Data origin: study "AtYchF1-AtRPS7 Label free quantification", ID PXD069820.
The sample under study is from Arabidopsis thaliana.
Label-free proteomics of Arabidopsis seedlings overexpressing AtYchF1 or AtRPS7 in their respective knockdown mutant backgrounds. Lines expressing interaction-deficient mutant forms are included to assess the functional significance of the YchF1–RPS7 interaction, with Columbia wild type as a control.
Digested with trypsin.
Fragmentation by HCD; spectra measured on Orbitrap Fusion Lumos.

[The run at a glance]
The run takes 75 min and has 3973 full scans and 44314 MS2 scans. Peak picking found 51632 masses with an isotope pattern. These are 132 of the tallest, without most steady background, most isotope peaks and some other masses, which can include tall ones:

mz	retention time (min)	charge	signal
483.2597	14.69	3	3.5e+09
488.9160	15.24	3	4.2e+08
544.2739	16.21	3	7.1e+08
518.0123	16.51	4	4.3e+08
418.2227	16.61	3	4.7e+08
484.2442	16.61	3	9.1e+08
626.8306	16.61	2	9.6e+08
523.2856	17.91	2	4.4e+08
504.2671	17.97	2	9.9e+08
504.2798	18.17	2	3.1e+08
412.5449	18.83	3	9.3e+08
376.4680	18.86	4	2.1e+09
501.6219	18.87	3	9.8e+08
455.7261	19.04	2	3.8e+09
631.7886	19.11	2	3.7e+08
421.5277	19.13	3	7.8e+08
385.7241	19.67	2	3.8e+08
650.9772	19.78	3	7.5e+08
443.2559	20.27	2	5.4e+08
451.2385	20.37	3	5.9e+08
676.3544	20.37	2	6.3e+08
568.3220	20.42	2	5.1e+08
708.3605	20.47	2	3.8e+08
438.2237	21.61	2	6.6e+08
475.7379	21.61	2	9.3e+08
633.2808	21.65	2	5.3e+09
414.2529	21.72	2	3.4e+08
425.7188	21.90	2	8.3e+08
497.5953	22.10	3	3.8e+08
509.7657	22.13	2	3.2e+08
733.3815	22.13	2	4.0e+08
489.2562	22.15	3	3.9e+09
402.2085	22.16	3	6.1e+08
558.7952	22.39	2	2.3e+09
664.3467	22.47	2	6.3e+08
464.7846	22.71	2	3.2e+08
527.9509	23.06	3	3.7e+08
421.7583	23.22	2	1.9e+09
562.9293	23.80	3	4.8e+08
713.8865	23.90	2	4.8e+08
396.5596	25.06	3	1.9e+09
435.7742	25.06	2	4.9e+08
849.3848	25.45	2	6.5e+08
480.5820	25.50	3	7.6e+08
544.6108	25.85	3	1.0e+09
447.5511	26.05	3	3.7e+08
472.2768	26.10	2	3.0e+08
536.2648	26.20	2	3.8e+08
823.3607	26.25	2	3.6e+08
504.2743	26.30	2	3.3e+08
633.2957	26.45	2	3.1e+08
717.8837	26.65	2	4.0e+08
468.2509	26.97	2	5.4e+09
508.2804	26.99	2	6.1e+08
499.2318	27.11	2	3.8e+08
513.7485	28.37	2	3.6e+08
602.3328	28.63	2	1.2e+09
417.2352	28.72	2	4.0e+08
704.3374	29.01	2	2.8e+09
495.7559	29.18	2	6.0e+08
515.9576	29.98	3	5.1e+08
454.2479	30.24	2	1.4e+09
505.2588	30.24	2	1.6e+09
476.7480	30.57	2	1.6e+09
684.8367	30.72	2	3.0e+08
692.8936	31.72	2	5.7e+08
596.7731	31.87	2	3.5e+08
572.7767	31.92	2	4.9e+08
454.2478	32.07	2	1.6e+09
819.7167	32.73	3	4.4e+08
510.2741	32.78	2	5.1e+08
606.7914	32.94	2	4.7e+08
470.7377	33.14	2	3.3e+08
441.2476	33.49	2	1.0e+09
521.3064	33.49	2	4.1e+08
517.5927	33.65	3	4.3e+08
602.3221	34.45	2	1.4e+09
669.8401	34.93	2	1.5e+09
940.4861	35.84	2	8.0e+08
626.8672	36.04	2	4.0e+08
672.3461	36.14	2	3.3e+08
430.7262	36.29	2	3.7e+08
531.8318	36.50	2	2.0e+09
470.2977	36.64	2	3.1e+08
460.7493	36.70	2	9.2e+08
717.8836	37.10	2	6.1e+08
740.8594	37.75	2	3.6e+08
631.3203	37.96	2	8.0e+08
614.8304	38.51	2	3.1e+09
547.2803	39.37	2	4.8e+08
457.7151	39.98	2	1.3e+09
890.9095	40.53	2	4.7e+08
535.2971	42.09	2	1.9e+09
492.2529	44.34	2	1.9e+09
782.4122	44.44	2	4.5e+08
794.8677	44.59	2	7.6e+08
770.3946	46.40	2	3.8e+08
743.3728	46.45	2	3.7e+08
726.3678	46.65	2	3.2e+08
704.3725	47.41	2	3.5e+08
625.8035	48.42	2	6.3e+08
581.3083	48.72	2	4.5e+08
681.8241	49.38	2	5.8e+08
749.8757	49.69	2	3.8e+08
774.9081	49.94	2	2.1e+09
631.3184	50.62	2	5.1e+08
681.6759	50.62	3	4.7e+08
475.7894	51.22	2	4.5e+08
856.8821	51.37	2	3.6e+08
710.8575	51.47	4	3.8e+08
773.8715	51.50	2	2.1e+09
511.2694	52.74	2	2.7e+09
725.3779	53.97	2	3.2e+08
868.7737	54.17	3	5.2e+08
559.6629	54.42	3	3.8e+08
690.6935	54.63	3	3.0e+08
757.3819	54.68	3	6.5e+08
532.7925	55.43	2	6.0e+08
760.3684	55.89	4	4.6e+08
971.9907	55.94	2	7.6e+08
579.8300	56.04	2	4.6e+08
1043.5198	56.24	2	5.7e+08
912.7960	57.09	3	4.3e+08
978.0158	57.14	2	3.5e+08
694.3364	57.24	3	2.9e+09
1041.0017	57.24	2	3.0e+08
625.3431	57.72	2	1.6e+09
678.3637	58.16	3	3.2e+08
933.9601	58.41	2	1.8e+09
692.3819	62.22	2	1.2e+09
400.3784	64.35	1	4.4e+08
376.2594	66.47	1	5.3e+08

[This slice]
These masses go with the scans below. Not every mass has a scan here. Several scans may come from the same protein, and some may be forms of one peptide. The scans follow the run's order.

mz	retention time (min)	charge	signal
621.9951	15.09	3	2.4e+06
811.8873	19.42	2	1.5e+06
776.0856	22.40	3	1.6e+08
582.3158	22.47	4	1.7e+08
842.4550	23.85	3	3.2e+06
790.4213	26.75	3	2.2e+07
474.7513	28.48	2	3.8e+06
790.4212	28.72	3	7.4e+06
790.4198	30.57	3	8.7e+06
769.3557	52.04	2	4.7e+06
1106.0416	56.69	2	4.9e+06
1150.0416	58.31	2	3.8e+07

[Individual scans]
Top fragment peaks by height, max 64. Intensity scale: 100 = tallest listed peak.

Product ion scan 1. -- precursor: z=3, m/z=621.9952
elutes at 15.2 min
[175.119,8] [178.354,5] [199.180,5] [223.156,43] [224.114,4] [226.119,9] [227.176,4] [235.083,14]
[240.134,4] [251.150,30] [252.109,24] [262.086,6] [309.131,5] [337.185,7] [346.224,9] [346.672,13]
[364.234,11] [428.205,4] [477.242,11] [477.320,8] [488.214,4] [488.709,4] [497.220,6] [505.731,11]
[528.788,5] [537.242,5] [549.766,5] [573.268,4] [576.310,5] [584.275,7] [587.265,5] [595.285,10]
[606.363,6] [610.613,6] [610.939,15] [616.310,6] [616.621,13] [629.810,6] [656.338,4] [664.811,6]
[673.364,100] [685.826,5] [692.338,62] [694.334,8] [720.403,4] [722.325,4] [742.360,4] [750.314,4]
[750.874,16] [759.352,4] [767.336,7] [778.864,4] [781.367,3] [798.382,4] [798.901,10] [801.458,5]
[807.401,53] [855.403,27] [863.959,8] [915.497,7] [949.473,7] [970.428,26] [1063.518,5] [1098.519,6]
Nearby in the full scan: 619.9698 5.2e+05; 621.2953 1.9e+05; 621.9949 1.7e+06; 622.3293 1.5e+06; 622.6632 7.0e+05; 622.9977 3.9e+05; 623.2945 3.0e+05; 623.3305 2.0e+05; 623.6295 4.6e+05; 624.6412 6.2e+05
Annotation:
175.119	y1
199.180	internal II-CO
223.156	a2
227.176	internal II
251.150	b2
337.185	y6++
346.224	b3-H2O
364.234	b3
477.242	y4
477.320	b4
576.310	y5
606.363	b5
629.810	y11++
656.338	y6-NH3
673.364	y6
685.826	y12-NH3++
694.334	y12++
720.403	b6
742.360	y13-NH3++
750.874	y13++
798.901	y14-NH3++
801.458	y7
863.959	y15++
915.497	y8
949.473	b8
1063.518	b9
Proposed sequence: HIILENNDNKPVTNSR
Match confidence: firm
Source protein: YTH domain-containing family protein (At3g13060, A0A384LL64)
Further peaks fit a co-eluting peptide: NHGIDTEKDYPYQER (3+, m/z 622.29): b2 252.109, b3 309.131, b5 537.242, y4 595.285, y5 692.338, b7 767.336, y6 855.403, y7 970.428, y8 1098.519

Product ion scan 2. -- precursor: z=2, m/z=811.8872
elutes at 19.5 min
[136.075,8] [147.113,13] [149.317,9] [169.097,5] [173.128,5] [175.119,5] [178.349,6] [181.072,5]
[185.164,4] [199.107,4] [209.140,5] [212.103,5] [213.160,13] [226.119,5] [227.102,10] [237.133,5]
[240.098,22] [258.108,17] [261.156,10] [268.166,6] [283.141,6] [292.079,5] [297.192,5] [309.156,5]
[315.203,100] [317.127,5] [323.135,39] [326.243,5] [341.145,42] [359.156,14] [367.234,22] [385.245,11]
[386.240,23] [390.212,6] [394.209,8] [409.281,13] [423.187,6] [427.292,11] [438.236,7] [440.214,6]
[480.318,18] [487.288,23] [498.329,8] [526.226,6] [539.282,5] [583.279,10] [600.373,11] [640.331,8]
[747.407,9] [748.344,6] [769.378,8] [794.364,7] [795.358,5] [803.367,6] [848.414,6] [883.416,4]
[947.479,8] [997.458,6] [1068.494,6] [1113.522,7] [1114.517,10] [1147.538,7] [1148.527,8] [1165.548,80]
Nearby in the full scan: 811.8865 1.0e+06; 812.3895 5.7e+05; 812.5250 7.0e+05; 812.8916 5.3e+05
Annotation:
147.113	y1
240.098	b2-H2O
258.108	b2
268.166	internal VPA
283.141	internal PAN
341.145	b3-H2O
359.156	b3
440.214	b4-H2O
526.226	internal PANNE
539.282	y5
583.279	y11++
640.331	y6
769.378	y7
803.367	p-NH3++
883.416	y8
997.458	y9
1068.494	y10
1147.538	y11-H2O
1148.527	y11-NH3
1165.548	y11
Proposed sequence: EQTVPANNETSASFK
Match confidence: firm
Source protein: YTH domain-containing family protein (At3g13060, A0A384LL64)

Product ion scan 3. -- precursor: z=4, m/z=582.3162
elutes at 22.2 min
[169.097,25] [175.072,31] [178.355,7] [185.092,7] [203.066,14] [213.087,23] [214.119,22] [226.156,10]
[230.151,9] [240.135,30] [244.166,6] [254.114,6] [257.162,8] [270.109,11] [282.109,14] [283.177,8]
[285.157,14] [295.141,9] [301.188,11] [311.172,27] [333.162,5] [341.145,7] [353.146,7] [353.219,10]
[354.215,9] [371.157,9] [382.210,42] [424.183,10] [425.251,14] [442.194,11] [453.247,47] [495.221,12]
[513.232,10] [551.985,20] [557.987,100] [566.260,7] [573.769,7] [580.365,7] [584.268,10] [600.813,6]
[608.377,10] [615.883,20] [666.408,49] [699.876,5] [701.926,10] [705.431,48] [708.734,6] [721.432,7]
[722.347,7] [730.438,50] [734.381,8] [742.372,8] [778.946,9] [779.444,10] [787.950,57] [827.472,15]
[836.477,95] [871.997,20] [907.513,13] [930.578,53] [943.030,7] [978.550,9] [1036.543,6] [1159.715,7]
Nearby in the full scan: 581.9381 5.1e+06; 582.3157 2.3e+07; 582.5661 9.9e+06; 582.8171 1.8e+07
Annotation:
169.097	internal PA
175.072	a2
185.092	internal SP
203.066	b2
213.087	internal PD
214.119	internal AAA
226.156	y2-H2O
230.151	internal TK
240.135	internal PAA
244.166	y2
270.109	internal PDG
282.109	b3-H2O
283.177	y3-H2O
285.157	internal AAAA
301.188	y3
311.172	internal PAAA
341.145	internal APDG
353.146	b4-H2O
353.219	y7++
371.157	b4
382.210	internal PAAAA
424.183	b5-H2O
442.194	b5
453.247	internal PAAAAA
495.221	b6-H2O
513.232	b6
557.987	y17+++
566.260	b7-H2O
580.365	y11++
584.268	b7
608.377	y6
615.883	y12++
666.408	y13++
701.926	y14++
705.431	y7
708.734	y23+++
721.432	y15-H2O++
730.438	y15++
778.946	y16-H2O++
779.444	y16-NH3++
787.950	y16++
827.472	y17-H2O++
836.477	y17++
871.997	y18++
907.513	y19++
930.578	y9
943.030	y20++
978.550	y21++
1159.715	y11
Proposed sequence: DSPAAAAAPDGATATKPKPPPIGPK
Match confidence: firm
Source protein: Photosystem I reaction center subunit IV A, chloroplastic (PSAE1, Q9S831)

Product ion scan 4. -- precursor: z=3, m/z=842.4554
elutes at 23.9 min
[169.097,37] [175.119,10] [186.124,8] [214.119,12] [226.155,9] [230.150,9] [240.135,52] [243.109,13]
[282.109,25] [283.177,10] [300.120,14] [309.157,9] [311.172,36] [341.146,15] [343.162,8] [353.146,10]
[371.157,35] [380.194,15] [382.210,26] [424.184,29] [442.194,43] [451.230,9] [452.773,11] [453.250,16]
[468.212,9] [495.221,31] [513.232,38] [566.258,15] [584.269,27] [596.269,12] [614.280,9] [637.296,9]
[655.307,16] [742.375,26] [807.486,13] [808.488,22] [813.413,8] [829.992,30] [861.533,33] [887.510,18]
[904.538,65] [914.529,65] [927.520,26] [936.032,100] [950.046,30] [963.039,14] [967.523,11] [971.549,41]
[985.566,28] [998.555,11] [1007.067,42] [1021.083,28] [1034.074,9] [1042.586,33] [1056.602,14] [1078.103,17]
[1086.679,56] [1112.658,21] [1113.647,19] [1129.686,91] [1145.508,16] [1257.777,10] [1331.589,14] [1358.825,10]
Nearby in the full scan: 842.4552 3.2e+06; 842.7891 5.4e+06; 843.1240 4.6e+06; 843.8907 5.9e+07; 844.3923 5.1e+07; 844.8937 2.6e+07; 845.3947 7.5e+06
Relative to scan 3, this peptide measures about 199.11 Da heavier. Shared peaks include scan 3's b4, b5, b6 and b7. Shifted by that mass, divided by the ion's charge: scan 3's y6 to 807.486 (y7 here), y7 to 904.538 (y8 here), y7++ to 452.773 (y8++ here), y9 to 1129.686 (y10 here), y11 to 1358.825 (y12 here).
Annotation:
169.097	internal PA
175.119	y1
214.119	internal AAA
226.155	internal KP
230.150	internal TK
240.135	internal PAA
282.109	b3-H2O
300.120	b3
311.172	internal PAAA
341.146	internal APDG
343.162	a4
353.146	b4-H2O
371.157	b4
382.210	internal PAAAA
424.184	b5-H2O
442.194	b5
452.773	y8++
453.250	internal PAAAAA
495.221	b6-H2O
513.232	b6
566.258	b7-H2O
584.269	b7
637.296	b8-H2O
655.307	b8
807.486	y7
829.992	y16++
887.510	y17++
904.538	y8
927.520	y18-NH3++
936.032	y18++
963.039	y19-NH3++
971.549	y19++
998.555	y20-NH3++
1007.067	y20++
1034.074	y21-NH3++
1042.586	y21++
1078.103	y22++
1112.658	y10-NH3
1129.686	y10
1257.777	y11
1358.825	y12
Proposed sequence: DSPAAAAAPDGATATKPKPPPIGPK[Carbamyl]R
Match confidence: fair
Source protein: Photosystem I reaction center subunit IV A, chloroplastic (PSAE1, Q9S831), if the peptide is right

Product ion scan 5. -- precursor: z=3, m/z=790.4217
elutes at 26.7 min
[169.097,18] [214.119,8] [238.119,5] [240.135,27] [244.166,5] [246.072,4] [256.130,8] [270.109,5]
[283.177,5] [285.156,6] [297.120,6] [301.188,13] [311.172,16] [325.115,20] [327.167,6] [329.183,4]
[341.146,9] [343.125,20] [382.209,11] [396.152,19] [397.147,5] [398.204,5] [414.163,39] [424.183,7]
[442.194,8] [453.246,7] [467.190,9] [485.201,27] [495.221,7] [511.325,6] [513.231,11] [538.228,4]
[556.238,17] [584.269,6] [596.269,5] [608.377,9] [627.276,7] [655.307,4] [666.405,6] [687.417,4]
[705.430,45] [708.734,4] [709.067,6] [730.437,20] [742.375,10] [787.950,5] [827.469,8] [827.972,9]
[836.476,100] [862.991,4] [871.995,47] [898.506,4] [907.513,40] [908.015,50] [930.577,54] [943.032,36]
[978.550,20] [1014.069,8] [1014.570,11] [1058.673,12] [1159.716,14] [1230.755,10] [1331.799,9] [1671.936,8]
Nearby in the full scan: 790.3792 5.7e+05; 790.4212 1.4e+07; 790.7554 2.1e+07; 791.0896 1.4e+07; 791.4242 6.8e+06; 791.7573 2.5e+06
Relative to scan 3, this peptide measures about 43.01 Da heavier. Recurring here: scan 3's y15++, y16++, y17++, y18++, y19++, y20++, y21++ and y23+++. Moved by the same mass: that scan's b2 to 246.072, b4 to 414.163, b5 to 485.201, b6 to 556.238, b7 to 627.276.
Annotation:
169.097	internal PA
214.119	internal AAA
238.119	internal SPA-H2O
240.135	internal PAA
244.166	y2
246.072	b2
256.130	internal SPA
270.109	internal PDG
283.177	y3-H2O
285.156	internal AAAA
301.188	y3
311.172	internal PAAA
325.115	b3-H2O
327.167	internal SPAA
341.146	internal APDG
343.125	b3
382.209	internal PAAAA
396.152	b4-H2O
414.163	b4
442.194	internal PDGAT
453.246	internal PAAAAA
467.190	b5-H2O
485.201	b5
511.325	y5
513.231	internal PDGATA
538.228	b6-H2O
556.238	b6
608.377	y6
627.276	b7
666.405	y13++
705.430	y7
708.734	y23+++
709.067	y23+++ isotope
730.437	y15++
787.950	y16++
827.469	y17-H2O++
827.972	y17-H2O++ isotope
836.476	y17++
862.991	y18-H2O++
871.995	y18++
898.506	y19-H2O++
907.513	y19++
908.015	y19++ isotope
930.577	y9
943.032	y20++
978.550	y21++
1014.069	y22++
1014.570	y22++ isotope
1058.673	y10
1159.716	y11
1230.755	y12
1331.799	y13
1671.936	y17
Proposed sequence: [Carbamyl]-DSPAAAAAPDGATATKPKPPPIGPK
Match confidence: fair
Source protein: Photosystem I reaction center subunit IV A, chloroplastic (PSAE1, Q9S831), if the peptide is right

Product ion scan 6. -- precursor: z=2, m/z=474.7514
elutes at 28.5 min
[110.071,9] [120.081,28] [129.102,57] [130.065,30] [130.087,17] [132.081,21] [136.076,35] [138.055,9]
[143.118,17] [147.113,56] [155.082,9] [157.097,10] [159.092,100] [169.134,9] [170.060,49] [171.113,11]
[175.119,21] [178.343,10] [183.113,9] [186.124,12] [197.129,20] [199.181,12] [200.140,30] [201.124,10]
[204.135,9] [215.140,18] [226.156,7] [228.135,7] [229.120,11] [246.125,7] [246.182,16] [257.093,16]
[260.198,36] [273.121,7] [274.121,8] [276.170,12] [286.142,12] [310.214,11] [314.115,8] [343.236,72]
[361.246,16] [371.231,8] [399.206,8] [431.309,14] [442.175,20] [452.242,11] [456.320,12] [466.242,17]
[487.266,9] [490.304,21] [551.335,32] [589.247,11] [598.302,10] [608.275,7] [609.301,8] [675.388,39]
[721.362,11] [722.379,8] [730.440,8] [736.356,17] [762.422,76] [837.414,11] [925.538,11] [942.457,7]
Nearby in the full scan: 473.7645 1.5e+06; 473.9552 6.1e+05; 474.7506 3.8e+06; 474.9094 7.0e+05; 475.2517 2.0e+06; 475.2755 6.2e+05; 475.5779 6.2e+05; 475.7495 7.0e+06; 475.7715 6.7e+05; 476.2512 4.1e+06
Annotation:
120.081	F immonium
129.102	y1-H2O
130.087	y1-NH3
147.113	y1
159.092	W immonium
246.125	a2
246.182	y2
273.121	internal SGQ
274.121	b2
343.236	y3
442.175	b4-NH3
466.242	p-NH3++
490.304	y4
589.247	b5-NH3
675.388	y6
762.422	y7
Proposed sequence: WSGQFPVK
Match confidence: firm
Source protein: YTH domain-containing family protein (At3g13060, A0A384LL64)

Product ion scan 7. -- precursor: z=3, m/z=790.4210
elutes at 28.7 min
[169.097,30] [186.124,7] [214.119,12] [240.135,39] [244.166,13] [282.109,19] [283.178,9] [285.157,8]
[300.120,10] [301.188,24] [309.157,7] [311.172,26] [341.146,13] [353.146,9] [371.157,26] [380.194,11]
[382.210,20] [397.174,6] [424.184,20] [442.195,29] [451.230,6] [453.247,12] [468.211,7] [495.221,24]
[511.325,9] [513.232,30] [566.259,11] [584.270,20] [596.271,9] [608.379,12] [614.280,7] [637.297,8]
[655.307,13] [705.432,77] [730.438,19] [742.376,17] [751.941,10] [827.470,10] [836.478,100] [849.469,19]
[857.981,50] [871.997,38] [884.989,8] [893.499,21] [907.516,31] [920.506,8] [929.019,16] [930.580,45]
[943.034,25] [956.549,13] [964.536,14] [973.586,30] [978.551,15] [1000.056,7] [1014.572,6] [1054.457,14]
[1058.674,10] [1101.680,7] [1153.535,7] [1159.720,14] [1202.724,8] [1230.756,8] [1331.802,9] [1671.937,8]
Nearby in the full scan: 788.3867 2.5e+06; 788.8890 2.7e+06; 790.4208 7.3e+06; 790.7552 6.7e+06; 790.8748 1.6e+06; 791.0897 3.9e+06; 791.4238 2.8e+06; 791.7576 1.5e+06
Annotation: nothing assigned
Proposed sequence: unassigned

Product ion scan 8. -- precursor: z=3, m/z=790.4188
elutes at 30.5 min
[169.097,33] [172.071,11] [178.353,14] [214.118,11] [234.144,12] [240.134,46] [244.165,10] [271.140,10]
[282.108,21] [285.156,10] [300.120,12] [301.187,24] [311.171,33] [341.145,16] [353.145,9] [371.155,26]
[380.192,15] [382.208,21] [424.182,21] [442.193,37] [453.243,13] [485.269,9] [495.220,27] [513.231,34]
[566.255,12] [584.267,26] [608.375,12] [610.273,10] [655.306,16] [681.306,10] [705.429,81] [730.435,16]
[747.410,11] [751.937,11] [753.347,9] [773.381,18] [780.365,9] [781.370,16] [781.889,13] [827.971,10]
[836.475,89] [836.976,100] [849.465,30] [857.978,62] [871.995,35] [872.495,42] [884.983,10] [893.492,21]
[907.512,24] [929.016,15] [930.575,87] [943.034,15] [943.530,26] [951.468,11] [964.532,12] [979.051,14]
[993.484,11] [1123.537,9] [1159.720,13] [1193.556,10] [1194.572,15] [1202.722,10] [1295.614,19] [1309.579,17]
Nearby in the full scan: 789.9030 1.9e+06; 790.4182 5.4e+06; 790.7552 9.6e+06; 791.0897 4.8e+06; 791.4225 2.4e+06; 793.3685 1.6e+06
Against scan 3, the neutral mass is about 43.00 Da heavier. The peaks in common include scan 3's b5, b6, b7, y2, y3, y6, y7 and y9. Shifted by that mass, divided by the ion's charge: scan 3's y11 to 1202.722, y15++ to 751.937, y17++ to 857.978, y18++ to 893.492, y19++ to 929.016.
Annotation:
169.097	internal PA
214.118	internal AAA
240.134	internal PAA
244.165	y2
282.108	b3-H2O
285.156	internal AAAA
300.120	b3
301.187	y3
311.171	internal PAAA
341.145	internal APDG
353.145	b4-H2O
371.155	b4
382.208	internal PAAAA
424.182	b5-H2O
442.193	b5
453.243	internal PAAAAA
495.220	b6-H2O
513.231	b6
566.255	b7-H2O
584.267	b7
608.375	y6
655.306	b8
705.429	y7
751.937	y15++
849.465	y17-NH3++
857.978	y17++
884.983	y18-NH3++
893.492	y18++
929.016	y19++
930.575	y9
964.532	y20++
1202.722	y11
Proposed sequence: DSPAAAAAPDGATATK[Carbamyl]PKPPPIGPK
Match confidence: tentative
Source protein: Photosystem I reaction center subunit IV A, chloroplastic (PSAE1, Q9S831), if the peptide is right

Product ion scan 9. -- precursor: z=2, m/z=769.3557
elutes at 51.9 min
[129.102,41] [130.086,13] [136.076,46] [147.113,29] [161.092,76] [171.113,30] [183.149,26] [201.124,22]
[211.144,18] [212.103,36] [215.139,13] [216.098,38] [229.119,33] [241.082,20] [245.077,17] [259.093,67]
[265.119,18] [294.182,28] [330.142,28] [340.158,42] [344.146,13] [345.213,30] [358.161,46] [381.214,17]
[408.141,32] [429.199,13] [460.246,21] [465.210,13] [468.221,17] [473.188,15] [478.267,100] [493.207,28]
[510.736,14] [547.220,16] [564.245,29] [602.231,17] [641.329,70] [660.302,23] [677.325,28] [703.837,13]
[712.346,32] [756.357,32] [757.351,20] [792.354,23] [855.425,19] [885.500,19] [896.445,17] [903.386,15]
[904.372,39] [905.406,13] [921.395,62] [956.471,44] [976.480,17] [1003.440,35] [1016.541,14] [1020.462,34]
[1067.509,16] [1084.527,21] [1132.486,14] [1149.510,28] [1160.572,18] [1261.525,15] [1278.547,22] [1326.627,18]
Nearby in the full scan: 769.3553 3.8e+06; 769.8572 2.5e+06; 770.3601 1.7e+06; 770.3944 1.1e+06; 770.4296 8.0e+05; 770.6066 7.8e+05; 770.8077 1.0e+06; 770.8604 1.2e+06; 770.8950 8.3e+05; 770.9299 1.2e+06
Annotation:
136.076	Y immonium
161.092	y2
216.098	b2
330.142	b3
344.146	internal DEV
358.161	internal LDE
429.199	internal ALDE
465.210	a4
473.188	internal DEVE
493.207	b4
547.220	b5-NH3
564.245	b5
660.302	b6-NH3
677.325	b6
792.354	b7
903.386	b8-H2O
904.372	b8-NH3
921.395	b8
1003.440	b9-NH3
1020.462	b9
1132.486	b10-NH3
1149.510	b10
1261.525	b11-NH3
1278.547	b11
Proposed sequence: TNNYALDEVEEVAA
Match confidence: firm
Source protein: Photosystem I reaction center subunit IV A, chloroplastic (PSAE1, Q9S831)

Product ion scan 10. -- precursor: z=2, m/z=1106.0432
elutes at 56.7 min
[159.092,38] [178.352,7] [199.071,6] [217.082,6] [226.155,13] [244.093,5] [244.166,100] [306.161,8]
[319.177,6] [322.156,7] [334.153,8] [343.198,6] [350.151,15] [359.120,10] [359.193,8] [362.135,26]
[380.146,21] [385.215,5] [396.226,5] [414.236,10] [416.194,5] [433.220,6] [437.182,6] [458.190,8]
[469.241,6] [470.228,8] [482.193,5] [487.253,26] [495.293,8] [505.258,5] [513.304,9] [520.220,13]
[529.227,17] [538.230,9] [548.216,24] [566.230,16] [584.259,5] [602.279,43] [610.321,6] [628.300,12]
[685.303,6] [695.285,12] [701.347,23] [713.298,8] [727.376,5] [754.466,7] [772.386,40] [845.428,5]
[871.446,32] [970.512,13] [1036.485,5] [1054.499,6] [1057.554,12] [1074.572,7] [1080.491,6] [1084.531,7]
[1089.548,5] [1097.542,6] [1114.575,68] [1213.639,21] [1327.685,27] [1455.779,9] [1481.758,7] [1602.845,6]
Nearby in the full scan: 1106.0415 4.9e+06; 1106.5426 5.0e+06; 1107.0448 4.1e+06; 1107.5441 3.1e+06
Annotation:
159.092	W immonium
199.071	b2-H2O
217.082	b2
226.155	y2-H2O
244.093	internal DQ
244.166	y2
306.161	internal WF-CO
319.177	internal FK[Carbamyl]
322.156	internal YW-CO
334.153	internal WF
343.198	internal VGSV
350.151	internal YW
359.120	internal DQD
359.193	y3
362.135	b3-H2O
380.146	b3
433.220	internal FK[Carbamyl]N
437.182	internal SYW
458.190	internal VDQD
469.241	y4-H2O
470.228	y4-NH3
487.253	y4
505.258	internal WFK[Carbamyl]
538.230	a4
548.216	b4-H2O
566.230	b4
602.279	y5
685.303	a5
695.285	b5-H2O
701.347	y6
713.298	b5
772.386	y7
871.446	y8
1057.554	y10
1114.575	y11
1213.639	y12
1327.685	y13
1481.758	y14-NH3
Proposed sequence: ESYWFK[Carbamyl]NVGSVVAVDQDPK
Match confidence: good
Source protein: Photosystem I reaction center subunit IV A, chloroplastic (PSAE1, Q9S831)

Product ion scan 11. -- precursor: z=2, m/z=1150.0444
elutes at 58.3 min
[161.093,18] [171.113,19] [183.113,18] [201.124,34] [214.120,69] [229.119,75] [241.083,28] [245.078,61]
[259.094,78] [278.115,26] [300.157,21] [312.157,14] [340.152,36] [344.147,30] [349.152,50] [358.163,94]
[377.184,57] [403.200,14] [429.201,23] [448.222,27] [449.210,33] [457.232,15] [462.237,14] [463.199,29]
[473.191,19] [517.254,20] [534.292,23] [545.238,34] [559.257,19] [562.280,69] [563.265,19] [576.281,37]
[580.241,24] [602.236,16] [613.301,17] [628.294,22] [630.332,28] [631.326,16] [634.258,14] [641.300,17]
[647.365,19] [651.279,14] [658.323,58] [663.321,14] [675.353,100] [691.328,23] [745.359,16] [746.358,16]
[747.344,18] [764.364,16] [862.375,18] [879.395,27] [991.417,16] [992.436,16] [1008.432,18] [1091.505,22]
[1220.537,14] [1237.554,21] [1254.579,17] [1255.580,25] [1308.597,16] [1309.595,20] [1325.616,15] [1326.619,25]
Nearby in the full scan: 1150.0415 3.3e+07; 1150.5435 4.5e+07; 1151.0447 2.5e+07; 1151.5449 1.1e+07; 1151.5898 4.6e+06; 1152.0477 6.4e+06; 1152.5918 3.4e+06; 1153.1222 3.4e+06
Compared with scan 9, this peptide measures about 761.38 Da heavier. Recurring here: that scan's y2. Moved by the same mass: that scan's b3 to 1091.505 (b10 here), b4 to 1254.579 (b11 here), b5 to 1325.616 (b12 here).
Annotation:
161.093	y2
214.120	b2
300.157	internal ALD
340.152	internal LDE-H2O
344.147	internal DEV
349.152	internal NYA
358.163	internal LDE
377.184	b3
429.201	internal ALDE
448.222	b4
457.232	internal LDEV
462.237	internal YANI
473.191	internal DEVE
545.238	b5-NH3
658.323	b6-NH3
675.353	b6
745.359	b7-NH3
746.358	y7
1091.505	b10
1237.554	b11-NH3
1254.579	b11
1255.580	b11 isotope
1308.597	b12-NH3
1309.595	b12-NH3 isotope
1325.616	b12
Proposed sequence: VNYANISTNNYALDEVEEVAA
Match confidence: good
Source protein: Photosystem I reaction center subunit IV A, chloroplastic (PSAE1, Q9S831)

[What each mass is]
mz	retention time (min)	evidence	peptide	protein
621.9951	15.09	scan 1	HIILENNDNKPVTNSR	YTH domain-containing family protein (A0A384LL64)
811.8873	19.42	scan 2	EQTVPANNETSASFK	YTH domain-containing family protein (A0A384LL64)
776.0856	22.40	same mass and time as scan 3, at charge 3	DSPAAAAAPDGATATKPKPPPIGPK	PSAE1
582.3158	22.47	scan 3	DSPAAAAAPDGATATKPKPPPIGPK	PSAE1
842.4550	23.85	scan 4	DSPAAAAAPDGATATKPKPPPIGPK[Carbamyl]R (uncertain)	PSAE1, if the peptide is right
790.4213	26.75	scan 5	[Carbamyl]-DSPAAAAAPDGATATKPKPPPIGPK (uncertain)	PSAE1, if the peptide is right
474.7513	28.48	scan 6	WSGQFPVK	YTH domain-containing family protein (A0A384LL64)
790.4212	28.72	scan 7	unknown	-
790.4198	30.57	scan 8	DSPAAAAAPDGATATK[Carbamyl]PKPPPIGPK (uncertain)	PSAE1, if the peptide is right
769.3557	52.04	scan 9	TNNYALDEVEEVAA	PSAE1
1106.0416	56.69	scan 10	ESYWFK[Carbamyl]NVGSVVAVDQDPK	PSAE1
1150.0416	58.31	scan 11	VNYANISTNNYALDEVEEVAA	PSAE1

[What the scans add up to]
- Scans 1, 2 and 6: 3 peptides of YTH domain-containing family protein (At3g13060, A0A384LL64). These scans cover residues 25-39, 482-489 and 503-518 of its 634 residues.
- Scans 3, 9, 10 and 11: 4 peptides of Photosystem I reaction center subunit IV A, chloroplastic (PSAE1, Q9S831). These scans cover residues 58-82, 93-111 and 123-143 of its 143 residues. Scans 4, 5 and 8 may belong here too.